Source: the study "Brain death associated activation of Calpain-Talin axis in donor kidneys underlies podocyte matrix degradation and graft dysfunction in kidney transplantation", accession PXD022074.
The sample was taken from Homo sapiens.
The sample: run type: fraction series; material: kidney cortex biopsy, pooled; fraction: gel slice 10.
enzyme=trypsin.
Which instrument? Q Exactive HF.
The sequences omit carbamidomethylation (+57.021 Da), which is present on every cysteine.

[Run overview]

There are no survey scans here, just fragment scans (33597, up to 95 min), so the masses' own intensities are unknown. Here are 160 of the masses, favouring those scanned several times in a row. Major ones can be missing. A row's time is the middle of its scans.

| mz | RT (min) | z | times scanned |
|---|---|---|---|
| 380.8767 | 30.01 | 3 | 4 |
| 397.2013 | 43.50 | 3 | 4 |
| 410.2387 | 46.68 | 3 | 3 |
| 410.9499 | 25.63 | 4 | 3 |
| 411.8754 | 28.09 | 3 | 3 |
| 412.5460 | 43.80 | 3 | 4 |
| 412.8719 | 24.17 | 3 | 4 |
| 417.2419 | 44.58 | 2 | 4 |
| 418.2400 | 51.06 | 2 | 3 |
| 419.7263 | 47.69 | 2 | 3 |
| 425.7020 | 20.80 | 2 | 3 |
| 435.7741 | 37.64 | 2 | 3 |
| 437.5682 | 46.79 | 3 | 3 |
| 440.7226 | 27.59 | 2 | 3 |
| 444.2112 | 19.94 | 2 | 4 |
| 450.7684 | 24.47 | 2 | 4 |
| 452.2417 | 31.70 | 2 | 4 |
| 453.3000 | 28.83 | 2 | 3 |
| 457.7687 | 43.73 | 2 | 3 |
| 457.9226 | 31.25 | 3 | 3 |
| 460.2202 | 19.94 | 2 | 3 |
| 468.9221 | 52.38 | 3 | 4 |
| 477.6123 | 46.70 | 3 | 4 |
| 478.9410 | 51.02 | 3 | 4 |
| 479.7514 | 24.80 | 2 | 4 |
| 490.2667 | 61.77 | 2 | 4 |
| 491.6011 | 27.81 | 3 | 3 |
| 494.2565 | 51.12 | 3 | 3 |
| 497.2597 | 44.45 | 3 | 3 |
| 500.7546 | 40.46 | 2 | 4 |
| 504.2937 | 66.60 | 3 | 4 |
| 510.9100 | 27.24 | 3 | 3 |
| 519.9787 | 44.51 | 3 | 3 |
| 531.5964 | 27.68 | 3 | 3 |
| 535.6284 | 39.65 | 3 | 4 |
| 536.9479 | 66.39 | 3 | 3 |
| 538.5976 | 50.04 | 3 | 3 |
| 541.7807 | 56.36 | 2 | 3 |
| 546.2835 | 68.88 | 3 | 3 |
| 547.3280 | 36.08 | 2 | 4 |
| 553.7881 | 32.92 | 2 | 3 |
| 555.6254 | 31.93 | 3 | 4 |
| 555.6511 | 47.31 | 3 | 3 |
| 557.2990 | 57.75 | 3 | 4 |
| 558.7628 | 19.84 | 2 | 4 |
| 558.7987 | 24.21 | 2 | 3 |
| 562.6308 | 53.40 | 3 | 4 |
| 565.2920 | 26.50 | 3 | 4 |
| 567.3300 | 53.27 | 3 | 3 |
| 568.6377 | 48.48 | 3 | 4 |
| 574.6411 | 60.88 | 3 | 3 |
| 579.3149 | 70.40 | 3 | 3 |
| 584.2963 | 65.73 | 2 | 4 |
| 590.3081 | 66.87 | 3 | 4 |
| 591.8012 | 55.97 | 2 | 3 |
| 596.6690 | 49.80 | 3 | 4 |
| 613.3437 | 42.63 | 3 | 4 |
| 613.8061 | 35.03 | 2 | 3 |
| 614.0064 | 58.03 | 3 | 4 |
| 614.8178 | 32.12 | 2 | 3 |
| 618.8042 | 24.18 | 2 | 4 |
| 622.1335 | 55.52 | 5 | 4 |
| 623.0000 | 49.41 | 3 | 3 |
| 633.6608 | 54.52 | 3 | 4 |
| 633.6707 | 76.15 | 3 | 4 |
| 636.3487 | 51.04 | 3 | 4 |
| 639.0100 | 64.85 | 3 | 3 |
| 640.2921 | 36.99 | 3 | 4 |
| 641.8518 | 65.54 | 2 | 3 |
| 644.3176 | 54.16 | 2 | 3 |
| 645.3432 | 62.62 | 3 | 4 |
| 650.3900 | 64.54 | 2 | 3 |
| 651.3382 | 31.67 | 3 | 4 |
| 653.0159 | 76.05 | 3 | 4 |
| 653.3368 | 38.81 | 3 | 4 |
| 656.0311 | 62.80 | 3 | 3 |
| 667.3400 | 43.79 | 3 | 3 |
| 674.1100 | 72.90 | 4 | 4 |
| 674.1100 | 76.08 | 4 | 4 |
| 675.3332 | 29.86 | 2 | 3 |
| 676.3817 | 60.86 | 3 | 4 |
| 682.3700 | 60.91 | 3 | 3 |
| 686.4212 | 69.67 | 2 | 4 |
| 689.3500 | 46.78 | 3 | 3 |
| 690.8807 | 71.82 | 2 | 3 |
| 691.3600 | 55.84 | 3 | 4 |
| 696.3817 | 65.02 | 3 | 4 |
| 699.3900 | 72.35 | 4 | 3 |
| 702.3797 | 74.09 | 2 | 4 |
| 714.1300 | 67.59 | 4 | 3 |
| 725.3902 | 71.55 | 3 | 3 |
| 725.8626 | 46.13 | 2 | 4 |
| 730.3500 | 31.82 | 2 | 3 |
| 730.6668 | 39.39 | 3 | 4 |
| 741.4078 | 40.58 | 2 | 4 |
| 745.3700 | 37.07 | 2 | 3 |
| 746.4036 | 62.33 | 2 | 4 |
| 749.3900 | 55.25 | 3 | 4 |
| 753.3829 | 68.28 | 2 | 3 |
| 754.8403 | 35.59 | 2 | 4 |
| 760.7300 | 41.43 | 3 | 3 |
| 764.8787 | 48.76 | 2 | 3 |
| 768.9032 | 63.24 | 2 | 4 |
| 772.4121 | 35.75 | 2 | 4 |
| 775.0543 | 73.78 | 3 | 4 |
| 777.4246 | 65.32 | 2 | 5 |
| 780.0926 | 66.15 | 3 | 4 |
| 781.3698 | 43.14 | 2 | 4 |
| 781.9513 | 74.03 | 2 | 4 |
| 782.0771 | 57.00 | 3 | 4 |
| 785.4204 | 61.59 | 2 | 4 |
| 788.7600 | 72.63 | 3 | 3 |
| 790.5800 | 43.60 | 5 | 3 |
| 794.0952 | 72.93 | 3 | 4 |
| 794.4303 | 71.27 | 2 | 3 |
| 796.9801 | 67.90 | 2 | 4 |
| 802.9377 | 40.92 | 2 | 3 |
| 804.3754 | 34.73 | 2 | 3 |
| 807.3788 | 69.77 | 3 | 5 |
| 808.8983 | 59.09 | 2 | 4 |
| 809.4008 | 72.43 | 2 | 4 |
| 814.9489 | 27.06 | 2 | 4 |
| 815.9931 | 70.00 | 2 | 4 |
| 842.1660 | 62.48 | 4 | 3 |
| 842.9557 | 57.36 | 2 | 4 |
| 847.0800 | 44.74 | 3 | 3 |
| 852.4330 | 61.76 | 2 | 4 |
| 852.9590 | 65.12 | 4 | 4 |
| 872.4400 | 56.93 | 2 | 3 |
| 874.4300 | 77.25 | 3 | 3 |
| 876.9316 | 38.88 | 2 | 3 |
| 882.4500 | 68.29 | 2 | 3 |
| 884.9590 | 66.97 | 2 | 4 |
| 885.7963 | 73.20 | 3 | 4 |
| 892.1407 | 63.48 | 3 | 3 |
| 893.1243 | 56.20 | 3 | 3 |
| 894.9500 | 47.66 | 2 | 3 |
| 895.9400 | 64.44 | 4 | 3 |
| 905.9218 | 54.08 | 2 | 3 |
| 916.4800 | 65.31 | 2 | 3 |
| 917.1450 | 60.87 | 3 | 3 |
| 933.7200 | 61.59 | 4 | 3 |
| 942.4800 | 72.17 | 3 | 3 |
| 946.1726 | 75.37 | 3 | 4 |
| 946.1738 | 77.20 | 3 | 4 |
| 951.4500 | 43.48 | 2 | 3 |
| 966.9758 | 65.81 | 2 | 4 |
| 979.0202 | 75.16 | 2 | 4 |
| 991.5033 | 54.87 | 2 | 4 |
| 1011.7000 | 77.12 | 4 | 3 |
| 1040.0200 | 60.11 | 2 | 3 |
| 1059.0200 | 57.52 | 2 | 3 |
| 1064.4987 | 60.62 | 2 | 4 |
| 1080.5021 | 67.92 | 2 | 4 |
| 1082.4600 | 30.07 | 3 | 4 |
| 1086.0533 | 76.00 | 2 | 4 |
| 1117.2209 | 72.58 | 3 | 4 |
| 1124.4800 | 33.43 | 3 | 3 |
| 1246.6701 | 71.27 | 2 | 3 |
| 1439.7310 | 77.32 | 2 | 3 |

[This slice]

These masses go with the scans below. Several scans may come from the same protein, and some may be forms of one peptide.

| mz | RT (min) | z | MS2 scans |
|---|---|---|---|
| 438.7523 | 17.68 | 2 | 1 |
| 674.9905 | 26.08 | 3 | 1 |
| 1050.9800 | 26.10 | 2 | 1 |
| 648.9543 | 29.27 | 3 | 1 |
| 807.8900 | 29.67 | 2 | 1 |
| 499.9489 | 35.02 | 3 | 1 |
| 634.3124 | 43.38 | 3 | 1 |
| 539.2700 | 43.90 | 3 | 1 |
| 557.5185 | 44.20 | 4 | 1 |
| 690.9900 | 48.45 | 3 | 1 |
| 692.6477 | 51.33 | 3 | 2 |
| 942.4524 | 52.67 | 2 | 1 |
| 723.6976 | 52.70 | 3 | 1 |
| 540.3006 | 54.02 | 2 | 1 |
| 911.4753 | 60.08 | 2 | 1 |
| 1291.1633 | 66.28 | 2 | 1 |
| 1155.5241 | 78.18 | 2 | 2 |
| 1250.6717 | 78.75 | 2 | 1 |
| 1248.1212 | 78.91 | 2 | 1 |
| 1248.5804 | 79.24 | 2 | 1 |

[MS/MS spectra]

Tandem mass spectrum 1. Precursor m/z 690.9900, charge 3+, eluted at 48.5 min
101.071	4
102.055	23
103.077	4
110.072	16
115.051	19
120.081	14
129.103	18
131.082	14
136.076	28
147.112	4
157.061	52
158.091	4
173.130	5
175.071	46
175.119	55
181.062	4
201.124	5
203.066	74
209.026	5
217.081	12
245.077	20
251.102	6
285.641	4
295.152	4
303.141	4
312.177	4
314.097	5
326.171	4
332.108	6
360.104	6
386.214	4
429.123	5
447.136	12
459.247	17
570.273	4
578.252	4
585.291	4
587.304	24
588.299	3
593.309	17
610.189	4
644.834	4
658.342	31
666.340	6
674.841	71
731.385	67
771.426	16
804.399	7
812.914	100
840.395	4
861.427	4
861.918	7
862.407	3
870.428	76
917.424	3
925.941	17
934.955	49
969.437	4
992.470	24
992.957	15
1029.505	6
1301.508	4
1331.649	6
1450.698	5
Fragment assignments:
immonium Q: 101.071
immonium E: 102.055
immonium H: 110.072
immonium F: 120.081
immonium Y: 136.076
y(1)-NH3: 158.091
a(2): 175.071
y(1): 175.119
b(2): 203.066
DE-CO internal: 217.081
DE internal: 245.077
y(4)-NH3 2+: 285.641
y(2)-NH3: 295.152
y(2): 312.177
b(3)-H2O: 314.097
b(3): 332.108
DED internal: 360.104
y(6) 2+: 386.214
b(4)-H2O: 429.123
b(4): 447.136
y(3): 459.247
y(4)-NH3: 570.273
y(4): 587.304
y(9) 2+: 593.309
y(5): 658.342
y(10) 2+: 674.841
y(11) 2+: 731.385
y(6): 771.426
y(12)-NH3 2+: 804.399
y(12) 2+: 812.914
y(13)-H2O 2+: 861.427
y(13)-NH3 2+: 861.918
y(13) 2+: 870.428
y(14)-H2O 2+: 925.941
y(14) 2+: 934.955
y(15) 2+: 992.470
y(8): 1029.505
y(10)-NH3: 1331.649
Best candidate: SDEDYLYREELAQFHR 99%
From: NADPH--cytochrome P450 reductase (POR, P16435)

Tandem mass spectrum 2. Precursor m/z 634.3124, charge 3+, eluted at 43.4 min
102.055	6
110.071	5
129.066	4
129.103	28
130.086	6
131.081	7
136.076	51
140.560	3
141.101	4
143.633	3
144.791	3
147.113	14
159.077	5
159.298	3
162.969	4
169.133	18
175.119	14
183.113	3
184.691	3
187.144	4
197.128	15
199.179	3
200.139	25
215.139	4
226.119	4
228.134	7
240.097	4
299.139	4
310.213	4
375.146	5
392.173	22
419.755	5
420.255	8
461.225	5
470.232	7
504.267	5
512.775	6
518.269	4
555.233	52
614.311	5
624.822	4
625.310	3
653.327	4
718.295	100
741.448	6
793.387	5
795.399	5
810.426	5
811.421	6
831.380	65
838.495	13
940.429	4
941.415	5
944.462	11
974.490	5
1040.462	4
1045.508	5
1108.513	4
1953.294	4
Fragment assignments:
immonium E: 102.055
immonium Y: 136.076
y(1): 175.119
TL-CO internal: 187.144
TL-H2O internal: 197.128
TL internal: 215.139
b(2)-NH3: 240.097
y(3)-NH3: 375.146
y(3): 392.173
b(9)-H2O 2+: 470.232
y(4): 555.233
b(6)-NH3: 653.327
y(5): 718.295
y(6): 831.380
b(9)-NH3: 940.429
y(7): 944.462
y(8): 1045.508
Best candidate: QQGKEVGETLLYYGCR 90%
From: NADPH--cytochrome P450 reductase (POR, P16435)

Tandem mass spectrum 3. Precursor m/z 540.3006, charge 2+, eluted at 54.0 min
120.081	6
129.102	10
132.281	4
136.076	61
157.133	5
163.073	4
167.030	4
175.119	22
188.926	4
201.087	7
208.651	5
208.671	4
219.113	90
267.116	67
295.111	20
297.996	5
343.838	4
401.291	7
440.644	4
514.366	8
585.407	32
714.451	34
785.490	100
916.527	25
Fragment assignments:
immonium Y: 136.076
y(1): 175.119
AE internal: 201.087
a(2): 267.116
b(2): 295.111
y(3): 401.291
y(4): 514.366
y(5): 585.407
y(6): 714.451
y(7): 785.490
y(8): 916.527
Best candidate: YMAEALLLR 99%
From: Mitochondrial import receptor subunit TOM70 (TOMM70, O94826)

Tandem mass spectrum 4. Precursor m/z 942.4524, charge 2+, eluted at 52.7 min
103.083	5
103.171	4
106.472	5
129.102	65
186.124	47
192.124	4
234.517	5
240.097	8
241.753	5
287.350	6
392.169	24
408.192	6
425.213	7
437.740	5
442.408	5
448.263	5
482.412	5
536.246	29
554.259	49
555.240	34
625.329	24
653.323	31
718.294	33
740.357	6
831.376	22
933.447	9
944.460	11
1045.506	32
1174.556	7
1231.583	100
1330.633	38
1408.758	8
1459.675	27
Against scan 2, the neutral mass is about 17.03 Da lighter. The peaks in common include that scan's y(3), y(4), y(5), y(6), y(7) and y(8).
Fragment assignments:
GK internal: 186.124
b(2): 240.097
y(3): 392.169
b(4)-NH3: 408.192
b(4): 425.213
b(5)-H2O: 536.246
b(5): 554.259
y(4): 555.240
a(6): 625.329
b(6): 653.323
y(5): 718.294
y(6): 831.376
parent-H2O 2+: 933.447
y(7): 944.460
y(8): 1045.506
y(9): 1174.556
y(10): 1231.583
y(11): 1330.633
y(12): 1459.675
Best candidate: [Gln->pyro-Glu]-QQGKEVGETLLYYGCR 99%
From: NADPH--cytochrome P450 reductase (POR, P16435)

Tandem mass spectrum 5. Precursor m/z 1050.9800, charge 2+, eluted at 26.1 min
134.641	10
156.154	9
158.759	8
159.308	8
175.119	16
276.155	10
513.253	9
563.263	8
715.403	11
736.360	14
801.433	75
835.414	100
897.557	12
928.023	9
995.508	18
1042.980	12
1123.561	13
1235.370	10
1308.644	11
Fragment assignments:
y(1): 175.119
y(12) 2+: 736.360
y(6): 801.433
y(14) 2+: 835.414
y(8): 995.508
y(9): 1123.561
y(11): 1308.644
Best candidate: NDSDPTYGQQGHPNTWKR 90%
From: Lipoma-preferred partner (LPP, Q93052)

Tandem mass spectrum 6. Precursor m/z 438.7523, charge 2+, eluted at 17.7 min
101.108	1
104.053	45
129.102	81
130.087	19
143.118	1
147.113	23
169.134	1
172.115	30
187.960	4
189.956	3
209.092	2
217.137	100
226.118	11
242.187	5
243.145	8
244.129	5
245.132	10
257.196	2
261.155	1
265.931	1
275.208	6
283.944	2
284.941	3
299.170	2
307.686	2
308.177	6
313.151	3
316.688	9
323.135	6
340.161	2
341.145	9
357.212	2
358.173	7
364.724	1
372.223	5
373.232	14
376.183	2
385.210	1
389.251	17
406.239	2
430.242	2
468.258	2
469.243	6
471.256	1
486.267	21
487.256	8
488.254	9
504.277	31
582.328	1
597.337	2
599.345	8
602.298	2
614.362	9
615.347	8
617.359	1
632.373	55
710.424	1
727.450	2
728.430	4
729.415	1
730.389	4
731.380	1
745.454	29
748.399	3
Fragment assignments:
immonium K: 101.108
immonium M: 104.053
y(1)-H2O: 129.102
y(1)-NH3: 130.087
y(1): 147.113
a(2): 217.137
LK internal: 242.187
NK internal: 243.145
y(4)-NH3 2+: 244.129
b(2): 245.132
y(2)-H2O: 257.196
y(2): 275.208
y(5)-H2O 2+: 307.686
y(5)-NH3 2+: 308.177
y(5) 2+: 316.688
LKD internal: 357.212
KDN internal: 358.173
y(3)-NH3: 372.223
y(3): 389.251
parent-NH3 2+: 430.242
LKDN internal: 471.256
y(4)-H2O: 486.267
y(4)-NH3: 487.256
b(4): 488.254
y(4): 504.277
b(5): 602.298
y(5)-H2O: 614.362
y(5)-NH3: 615.347
y(5): 632.373
y(6)-H2O: 727.450
y(6)-NH3: 728.430
b(6): 730.389
y(6): 745.454
Best candidate: MLKDNKK 99%
From: Clathrin interactor 1 (CLINT1, Q14677) (or a close relative)

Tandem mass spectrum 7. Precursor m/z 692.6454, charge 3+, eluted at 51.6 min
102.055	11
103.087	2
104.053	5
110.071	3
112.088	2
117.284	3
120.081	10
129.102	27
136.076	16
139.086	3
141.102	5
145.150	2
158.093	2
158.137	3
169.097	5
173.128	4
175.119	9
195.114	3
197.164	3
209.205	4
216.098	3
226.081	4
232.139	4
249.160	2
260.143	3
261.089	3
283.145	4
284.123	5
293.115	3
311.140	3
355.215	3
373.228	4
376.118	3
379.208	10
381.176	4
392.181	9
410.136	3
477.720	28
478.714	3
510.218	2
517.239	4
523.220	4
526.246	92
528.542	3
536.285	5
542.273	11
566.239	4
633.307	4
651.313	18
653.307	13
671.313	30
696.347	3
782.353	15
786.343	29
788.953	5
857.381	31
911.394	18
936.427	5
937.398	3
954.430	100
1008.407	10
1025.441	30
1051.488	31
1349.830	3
Fragment assignments:
immonium E: 102.055
immonium M: 104.053
immonium R-NH3: 112.088
immonium F: 120.081
immonium Y: 136.076
PA-CO internal: 141.102
y(1)-NH3: 158.093
PA internal: 169.097
y(1): 175.119
PP internal: 195.114
y(2): 232.139
b(2): 260.143
ME internal: 261.089
YF-CO internal: 283.145
PAD internal: 284.123
EY internal: 293.115
YF internal: 311.140
b(3)-H2O: 355.215
b(3): 373.228
DME internal: 376.118
y(3): 379.208
PPAD internal: 381.176
LYD internal: 392.181
YDM internal: 410.136
y(8) 2+: 477.720
PPADE internal: 510.218
y(9)-H2O 2+: 517.239
MLYD internal: 523.220
y(9) 2+: 526.246
b(4): 536.285
y(4): 542.273
b(5)-H2O: 633.307
b(5): 651.313
y(5)-H2O: 653.307
y(5): 671.313
b(6): 782.353
y(6): 786.343
y(7): 857.381
b(7): 911.394
y(8)-H2O: 936.427
y(8)-NH3: 937.398
y(8): 954.430
b(8)-NH3: 1008.407
b(8): 1025.441
y(9): 1051.488
Best candidate: KMLYDMENPPADEYFGR 99%
From: Lipoma-preferred partner (LPP, Q93052)

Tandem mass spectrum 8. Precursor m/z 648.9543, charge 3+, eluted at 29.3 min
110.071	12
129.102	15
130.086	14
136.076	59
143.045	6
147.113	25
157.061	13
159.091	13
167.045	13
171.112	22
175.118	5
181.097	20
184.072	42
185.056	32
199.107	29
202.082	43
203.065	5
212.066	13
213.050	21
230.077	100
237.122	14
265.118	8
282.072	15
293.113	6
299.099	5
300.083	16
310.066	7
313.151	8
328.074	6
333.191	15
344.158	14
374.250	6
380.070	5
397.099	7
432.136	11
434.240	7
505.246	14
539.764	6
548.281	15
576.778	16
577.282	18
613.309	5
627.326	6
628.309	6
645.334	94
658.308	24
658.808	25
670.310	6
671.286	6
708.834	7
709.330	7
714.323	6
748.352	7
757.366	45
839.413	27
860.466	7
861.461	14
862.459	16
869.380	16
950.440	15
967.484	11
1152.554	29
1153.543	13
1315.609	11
Against scan 5, the neutral mass is about 156.10 Da lighter. Shifted by that mass, divided by the ion's charge: scan 5's y(6) to 645.334 (y(5) here), y(8) to 839.413 (y(7) here), y(11) to 1152.554 (y(10) here), y(12) 2+ to 658.308 (y(11) 2+ here), y(14) 2+ to 757.366 (y(13) 2+ here).
Fragment assignments:
immonium H: 110.071
y(1)-H2O: 129.102
y(1)-NH3: 130.086
immonium Y: 136.076
y(1): 147.113
immonium W: 159.091
PT-CO internal: 171.112
PT-H2O internal: 181.097
DS-H2O internal: 185.056
PT internal: 199.107
a(2): 202.082
DS internal: 203.065
b(2)-H2O: 212.066
b(2)-NH3: 213.050
b(2): 230.077
TY-CO internal: 237.122
TY internal: 265.118
b(3)-H2O: 299.099
b(3)-NH3: 300.083
PNT internal: 313.151
y(2): 333.191
b(4): 432.136
y(3): 434.240
y(9)-NH3 2+: 539.764
y(4): 548.281
y(10) 2+: 576.778
y(10) 2+ iso1: 577.282
y(5)-H2O: 627.326
y(5)-NH3: 628.309
y(5): 645.334
y(11) 2+: 658.308
y(11) 2+ iso1: 658.808
y(12) 2+: 708.834
y(12) 2+ iso1: 709.330
y(13)-H2O 2+: 748.352
y(13) 2+: 757.366
y(7): 839.413
y(8)-NH3: 950.440
y(8): 967.484
y(10): 1152.554
y(11): 1315.609
Best candidate: NDSDPTYGQQGHPNTWK 99%
From: Lipoma-preferred partner (LPP, Q93052)

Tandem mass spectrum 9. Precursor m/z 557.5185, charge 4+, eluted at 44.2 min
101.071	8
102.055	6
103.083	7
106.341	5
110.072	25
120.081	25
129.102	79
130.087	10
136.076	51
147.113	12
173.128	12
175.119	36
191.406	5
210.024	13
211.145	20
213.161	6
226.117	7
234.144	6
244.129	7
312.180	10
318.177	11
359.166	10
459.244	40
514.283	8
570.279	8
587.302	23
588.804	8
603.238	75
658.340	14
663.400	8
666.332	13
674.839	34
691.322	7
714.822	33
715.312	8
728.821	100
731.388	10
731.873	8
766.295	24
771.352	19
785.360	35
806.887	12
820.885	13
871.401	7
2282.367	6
Relative to scan 1, the neutral mass is about 156.10 Da heavier. Shared peaks include that scan's y(1), y(2), y(3), y(4), y(5), y(10) 2+ and y(11) 2+. Shifted by that mass: scan 1's b(2) to 359.166 (b(3) here), b(4) to 603.238 (b(5) here).
Fragment assignments:
immonium Q: 101.071
immonium E: 102.055
immonium H: 110.072
immonium F: 120.081
immonium Y: 136.076
y(1): 175.119
y(2): 312.180
b(3): 359.166
y(3): 459.244
y(4)-NH3: 570.279
y(4): 587.302
b(5): 603.238
y(5): 658.340
y(10)-NH3 2+: 666.332
y(10) 2+: 674.839
b(11) 2+: 728.821
y(11) 2+: 731.388
b(6): 766.295
b(12) 2+: 785.360
b(13) 2+: 820.885
Best candidate: RSDEDYLYREELAQFHR 99%
From: NADPH--cytochrome P450 reductase (POR, P16435)

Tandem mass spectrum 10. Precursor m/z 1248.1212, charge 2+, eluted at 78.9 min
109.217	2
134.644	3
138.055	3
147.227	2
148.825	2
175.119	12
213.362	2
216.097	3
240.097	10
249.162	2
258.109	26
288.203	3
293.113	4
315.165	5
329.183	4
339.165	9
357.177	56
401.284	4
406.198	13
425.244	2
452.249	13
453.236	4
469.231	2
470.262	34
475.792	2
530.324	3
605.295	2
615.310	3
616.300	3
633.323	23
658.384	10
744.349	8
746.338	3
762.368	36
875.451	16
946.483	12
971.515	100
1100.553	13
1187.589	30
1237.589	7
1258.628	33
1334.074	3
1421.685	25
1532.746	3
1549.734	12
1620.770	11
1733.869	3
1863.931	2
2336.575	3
Fragment assignments:
y(1): 175.119
b(2)-H2O: 240.097
b(2): 258.109
y(2): 288.203
YE internal: 293.113
a(3): 329.183
b(3)-H2O: 339.165
b(3): 357.177
y(3): 401.284
LYE internal: 406.198
b(4)-H2O: 452.249
b(4)-NH3: 453.236
b(4): 470.262
y(4): 530.324
b(5)-H2O: 615.310
b(5)-NH3: 616.300
b(5): 633.323
y(5): 658.384
b(6)-H2O: 744.349
b(6): 762.368
b(7): 875.451
b(8): 946.483
y(8): 971.515
y(9): 1100.553
y(10): 1187.589
b(10): 1237.589
y(11): 1258.628
y(12): 1421.685
y(13): 1549.734
y(14): 1620.770
y(15): 1733.869
Best candidate: [Acetyl]-TNVLYELAQYASEPSEQELLR 85%; another sequence or form 15%
From: NADPH--cytochrome P450 reductase (POR, P16435)

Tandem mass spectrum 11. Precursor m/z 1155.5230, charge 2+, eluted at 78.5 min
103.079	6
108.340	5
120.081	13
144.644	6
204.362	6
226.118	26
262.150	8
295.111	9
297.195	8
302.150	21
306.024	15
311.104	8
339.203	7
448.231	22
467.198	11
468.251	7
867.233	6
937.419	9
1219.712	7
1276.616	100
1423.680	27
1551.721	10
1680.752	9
Fragment assignments:
immonium F: 120.081
y(2): 262.150
FM[Oxidation] internal: 295.111
b(3)-H2O: 302.150
M[Oxidation]Y internal: 311.104
y(3): 448.231
b(4): 467.198
y(10): 1276.616
y(11): 1423.680
y(12): 1551.721
Best candidate: ATFM[Oxidation]YEQFPELMNMLWSR 90%
From: Clathrin interactor 1 (CLINT1, Q14677)

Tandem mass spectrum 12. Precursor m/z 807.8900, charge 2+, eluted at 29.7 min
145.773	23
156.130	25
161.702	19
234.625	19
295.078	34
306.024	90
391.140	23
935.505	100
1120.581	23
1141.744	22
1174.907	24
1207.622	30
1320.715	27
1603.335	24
Fragment assignments:
b(2): 295.078
y(8): 935.505
y(11): 1120.581
y(12): 1207.622
y(13): 1320.715
Best candidate: M[Oxidation]M[Oxidation]LSGGAPLSPQTHR 90%
From: Long-chain-fatty-acid--CoA ligase 4 (ACSL4, O60488)

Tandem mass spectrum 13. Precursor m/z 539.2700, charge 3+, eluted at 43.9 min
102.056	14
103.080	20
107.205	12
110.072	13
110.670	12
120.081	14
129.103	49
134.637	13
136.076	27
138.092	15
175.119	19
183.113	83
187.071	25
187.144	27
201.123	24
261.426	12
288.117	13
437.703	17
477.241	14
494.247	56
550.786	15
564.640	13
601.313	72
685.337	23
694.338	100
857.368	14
Fragment assignments:
a(1): 102.056
immonium Y: 136.076
y(1): 175.119
GE internal: 187.071
a(2): 201.123
GET internal: 288.117
y(6) 2+: 437.703
y(7) 2+: 494.247
y(8) 2+: 550.786
y(9) 2+: 601.313
y(11)-H2O 2+: 685.337
y(11) 2+: 694.338
y(6)-NH3: 857.368
Best candidate: EVGETLLYYGCRR 95%
From: NADPH--cytochrome P450 reductase (POR, P16435)

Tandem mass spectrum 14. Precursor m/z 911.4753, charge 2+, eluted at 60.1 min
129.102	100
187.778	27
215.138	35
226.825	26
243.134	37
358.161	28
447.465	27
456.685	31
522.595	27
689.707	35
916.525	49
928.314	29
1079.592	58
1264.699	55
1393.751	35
Fragment assignments:
a(2): 215.138
b(2): 243.134
b(3): 358.161
y(8): 916.525
y(9): 1079.592
y(11): 1264.699
y(12): 1393.751
Best candidate: EIDAEGKYMAEALLLR 90%
From: Mitochondrial import receptor subunit TOM70 (TOMM70, O94826)

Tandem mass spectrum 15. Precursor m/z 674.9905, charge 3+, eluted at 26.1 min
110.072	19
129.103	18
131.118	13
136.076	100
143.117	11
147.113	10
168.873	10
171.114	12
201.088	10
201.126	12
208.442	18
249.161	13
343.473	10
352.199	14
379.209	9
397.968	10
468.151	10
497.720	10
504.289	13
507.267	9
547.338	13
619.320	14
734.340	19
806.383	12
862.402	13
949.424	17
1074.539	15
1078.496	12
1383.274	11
Fragment assignments:
immonium H: 110.072
y(1)-H2O: 129.103
immonium Y: 136.076
y(1): 147.113
b(3): 379.209
y(4): 504.289
b(4): 507.267
y(5): 619.320
y(6): 734.340
y(7): 862.402
b(8): 1074.539
Best candidate: LQHQQLYYSQDDSNRK 99%
From: Plakophilin-4 (PKP4, Q99569)

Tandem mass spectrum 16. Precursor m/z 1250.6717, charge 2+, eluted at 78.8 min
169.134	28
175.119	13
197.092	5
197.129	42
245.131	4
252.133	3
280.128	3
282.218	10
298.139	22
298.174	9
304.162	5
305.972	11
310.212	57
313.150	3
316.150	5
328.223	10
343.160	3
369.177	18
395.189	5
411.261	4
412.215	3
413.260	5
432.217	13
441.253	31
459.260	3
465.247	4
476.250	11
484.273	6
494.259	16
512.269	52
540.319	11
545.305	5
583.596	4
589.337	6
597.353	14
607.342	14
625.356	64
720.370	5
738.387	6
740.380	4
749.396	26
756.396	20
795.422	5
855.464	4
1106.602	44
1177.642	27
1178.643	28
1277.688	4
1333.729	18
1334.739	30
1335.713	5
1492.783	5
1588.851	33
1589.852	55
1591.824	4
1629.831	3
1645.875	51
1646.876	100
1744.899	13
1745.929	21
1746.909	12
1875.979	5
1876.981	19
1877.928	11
Fragment assignments:
PV-CO internal: 169.134
y(1): 175.119
b(2)-H2O: 197.092
PV internal: 197.129
IM internal: 245.131
b(3)-H2O: 298.139
y(2): 304.162
PVI internal: 310.212
GPGT internal: 313.150
b(3): 316.150
b(4)-H2O: 395.189
TPVI internal: 411.261
y(3): 432.217
PVIM internal: 441.253
FIGF internal: 465.247
b(5)-H2O: 494.259
b(5): 512.269
PVIMV internal: 540.319
y(4): 545.305
b(6)-H2O: 607.342
b(6): 625.356
b(7)-H2O: 738.387
y(6): 749.396
b(7): 756.396
b(8): 855.464
y(9): 1106.602
y(10): 1177.642
y(10) iso1: 1178.643
y(12): 1333.729
y(12) iso1: 1334.739
y(15): 1588.851
y(15) iso1: 1589.852
y(16): 1645.875
y(16) iso1: 1646.876
y(18): 1875.979
Best candidate: [Acetyl]-ATTPVIMVGPGTGVAPFIGFIQER 85%; another sequence or form 15%
From: NADPH--cytochrome P450 reductase (POR, P16435)

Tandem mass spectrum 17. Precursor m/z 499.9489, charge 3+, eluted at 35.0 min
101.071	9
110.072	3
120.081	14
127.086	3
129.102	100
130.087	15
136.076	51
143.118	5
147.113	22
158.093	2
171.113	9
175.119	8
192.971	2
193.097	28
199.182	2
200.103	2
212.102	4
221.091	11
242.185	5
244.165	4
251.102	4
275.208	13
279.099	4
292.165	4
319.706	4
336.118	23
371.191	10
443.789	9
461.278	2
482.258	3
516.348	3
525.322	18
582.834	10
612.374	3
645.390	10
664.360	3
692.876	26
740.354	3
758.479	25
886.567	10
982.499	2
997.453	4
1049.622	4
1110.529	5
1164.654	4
Fragment assignments:
immonium Q: 101.071
y(1)-H2O: 129.102
y(1)-NH3: 130.087
immonium Y: 136.076
a(2): 143.118
y(1): 147.113
b(2): 171.113
GY-CO internal: 193.097
GY internal: 221.091
KL internal: 242.185
YD-CO internal: 251.102
y(2): 275.208
YD internal: 279.099
YK internal: 292.165
GYD internal: 336.118
LEQ internal: 371.191
y(7) 2+: 443.789
y(4): 516.348
y(8) 2+: 525.322
y(9) 2+: 582.834
y(5): 645.390
y(10) 2+: 664.360
y(11) 2+: 692.876
b(6): 740.354
y(6): 758.479
y(7): 886.567
b(8): 982.499
y(8): 1049.622
b(9): 1110.529
y(9): 1164.654
Best candidate: IGYDYKLEQIKK 99%
From: Long-chain-fatty-acid--CoA ligase 4 (ACSL4, O60488)

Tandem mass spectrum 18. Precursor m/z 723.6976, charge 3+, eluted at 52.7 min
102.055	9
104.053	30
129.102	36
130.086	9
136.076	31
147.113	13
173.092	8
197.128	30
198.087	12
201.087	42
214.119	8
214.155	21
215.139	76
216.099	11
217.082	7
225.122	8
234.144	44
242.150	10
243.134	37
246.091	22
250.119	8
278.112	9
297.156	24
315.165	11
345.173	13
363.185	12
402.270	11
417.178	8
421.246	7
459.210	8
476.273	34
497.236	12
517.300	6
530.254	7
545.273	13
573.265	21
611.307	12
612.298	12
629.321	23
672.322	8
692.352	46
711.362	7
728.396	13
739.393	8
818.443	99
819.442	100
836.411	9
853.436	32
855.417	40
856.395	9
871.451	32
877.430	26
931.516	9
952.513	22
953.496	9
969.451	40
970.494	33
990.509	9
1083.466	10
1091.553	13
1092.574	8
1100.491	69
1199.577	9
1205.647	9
Fragment assignments:
a(1): 102.055
immonium M: 104.053
y(1)-H2O: 129.102
y(1)-NH3: 130.086
immonium Y: 136.076
y(1): 147.113
y(3)-H2O 2+: 173.092
TN-H2O internal: 198.087
NV internal: 214.119
a(2): 215.139
TN internal: 216.099
SE internal: 217.082
b(2)-H2O: 225.122
y(2): 234.144
b(2): 243.134
MN internal: 246.091
NY-CO internal: 250.119
NY internal: 278.112
DKA internal: 315.165
y(3)-H2O: 345.173
y(3): 363.185
SEIE internal: 459.210
y(4): 476.273
y(6): 692.352
b(7)-H2O: 739.393
b(8)-H2O: 853.436
y(7): 855.417
b(8): 871.451
b(9)-H2O: 952.513
b(9)-NH3: 953.496
y(8): 969.451
y(9)-NH3: 1083.466
y(9): 1100.491
y(10): 1199.577
Best candidate: ELVDKATNVVMNYSEIESK 99%
From: Clathrin interactor 1 (CLINT1, Q14677)

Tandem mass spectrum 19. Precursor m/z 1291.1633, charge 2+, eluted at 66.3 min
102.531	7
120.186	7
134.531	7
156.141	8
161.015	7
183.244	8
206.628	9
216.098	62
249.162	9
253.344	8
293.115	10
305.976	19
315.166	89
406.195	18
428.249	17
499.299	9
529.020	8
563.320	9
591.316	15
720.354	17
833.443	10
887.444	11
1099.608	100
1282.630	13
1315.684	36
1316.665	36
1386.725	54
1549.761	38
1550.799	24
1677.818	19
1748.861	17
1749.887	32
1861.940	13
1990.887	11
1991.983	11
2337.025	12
Fragment assignments:
b(2): 216.098
YE internal: 293.115
b(3): 315.166
LYE internal: 406.195
b(4): 428.249
a(5): 563.320
b(5): 591.316
b(6): 720.354
b(7): 833.443
b(8)-NH3: 887.444
y(9): 1099.608
parent-NH3 2+: 1282.630
y(11): 1315.684
y(12): 1386.725
y(13): 1549.761
y(14): 1677.818
y(15): 1748.861
y(16): 1861.940
Best candidate: TNVLYELAQYASEPSEQELLRK 99%
From: NADPH--cytochrome P450 reductase (POR, P16435)

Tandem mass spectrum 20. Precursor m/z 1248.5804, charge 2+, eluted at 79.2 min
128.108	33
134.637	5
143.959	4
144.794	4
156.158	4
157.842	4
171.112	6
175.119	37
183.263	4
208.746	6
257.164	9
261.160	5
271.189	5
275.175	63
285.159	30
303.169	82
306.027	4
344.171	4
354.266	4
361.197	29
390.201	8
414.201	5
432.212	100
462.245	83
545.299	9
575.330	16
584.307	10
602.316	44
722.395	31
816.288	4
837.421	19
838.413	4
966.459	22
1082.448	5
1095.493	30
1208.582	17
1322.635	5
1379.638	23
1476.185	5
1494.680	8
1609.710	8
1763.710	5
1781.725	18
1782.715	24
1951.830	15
Fragment assignments:
a(1): 128.108
LG internal: 171.112
y(1): 175.119
FI internal: 261.160
a(2): 275.175
b(2)-H2O: 285.159
b(2): 303.169
y(2)-NH3: 344.171
y(2): 361.197
FEL internal: 390.201
b(3)-H2O: 414.201
b(3): 432.212
y(3): 462.245
b(4): 545.299
y(4): 575.330
b(5)-H2O: 584.307
b(5): 602.316
y(5): 722.395
y(6): 837.421
y(7): 966.459
y(8): 1095.493
y(9): 1208.582
y(10): 1322.635
y(11): 1379.638
y(12): 1494.680
y(13): 1609.710
Best candidate: [Acetyl]-IFELGLGDDDGNLEEDFITWR 85%; another sequence or form 15%
From: NADPH--cytochrome P450 reductase (POR, P16435)

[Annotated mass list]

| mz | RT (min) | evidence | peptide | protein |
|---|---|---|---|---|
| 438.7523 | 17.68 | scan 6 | MLKDNKK | CLINT1 (or a close relative) |
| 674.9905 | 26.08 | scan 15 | LQHQQLYYSQDDSNRK | PKP4 |
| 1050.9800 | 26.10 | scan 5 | NDSDPTYGQQGHPNTWKR | LPP |
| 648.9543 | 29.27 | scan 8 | NDSDPTYGQQGHPNTWK | LPP |
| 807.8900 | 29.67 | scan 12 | M[Oxidation]M[Oxidation]LSGGAPLSPQTHR | ACSL4 |
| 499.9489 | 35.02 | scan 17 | IGYDYKLEQIKK | ACSL4 |
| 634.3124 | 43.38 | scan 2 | QQGKEVGETLLYYGCR | POR |
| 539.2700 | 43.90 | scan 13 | EVGETLLYYGCRR | POR |
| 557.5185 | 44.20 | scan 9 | RSDEDYLYREELAQFHR | POR |
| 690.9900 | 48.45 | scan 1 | SDEDYLYREELAQFHR | POR |
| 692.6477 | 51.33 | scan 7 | KMLYDMENPPADEYFGR | LPP |
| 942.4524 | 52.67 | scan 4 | [Gln->pyro-Glu]-QQGKEVGETLLYYGCR | POR |
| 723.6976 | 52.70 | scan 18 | ELVDKATNVVMNYSEIESK | CLINT1 |
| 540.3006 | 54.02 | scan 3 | YMAEALLLR | TOMM70 |
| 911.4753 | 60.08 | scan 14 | EIDAEGKYMAEALLLR | TOMM70 |
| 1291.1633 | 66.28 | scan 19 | TNVLYELAQYASEPSEQELLRK | POR |
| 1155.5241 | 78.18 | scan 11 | ATFM[Oxidation]YEQFPELMNMLWSR | CLINT1 |
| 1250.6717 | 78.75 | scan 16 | [Acetyl]-ATTPVIMVGPGTGVAPFIGFIQER | POR |
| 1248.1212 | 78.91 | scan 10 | [Acetyl]-TNVLYELAQYASEPSEQELLR | POR |
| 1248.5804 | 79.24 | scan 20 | [Acetyl]-IFELGLGDDDGNLEEDFITWR | POR |

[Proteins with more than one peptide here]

- Scans 1, 2, 4, 9, 10, 13, 16, 19 and 20: 8 peptides of NADPH--cytochrome P450 reductase (POR, P16435). These scans cover residues 200-220, 383-404, 524-547 and 552-584 of its 677 residues.
- Scans 3 and 14: 2 peptides of Mitochondrial import receptor subunit TOM70 (TOMM70, O94826). These scans cover residues 320-335 of its 608 residues.
- Scans 5, 7 and 8: 3 peptides of Lipoma-preferred partner (LPP, Q93052). These scans cover residues 311-328 and 399-415 of its 612 residues.
- Scans 6, 11 and 18: 3 peptides of Clathrin interactor 1 (CLINT1, Q14677). These scans cover residues 9-27 and 50-74 of its 625 residues. 1 of the peptides could also come from a close relative.
- Scans 12 and 17: 2 peptides of Long-chain-fatty-acid--CoA ligase 4 (ACSL4, O60488). These scans cover residues 402-413 and 438-452 of its 711 residues.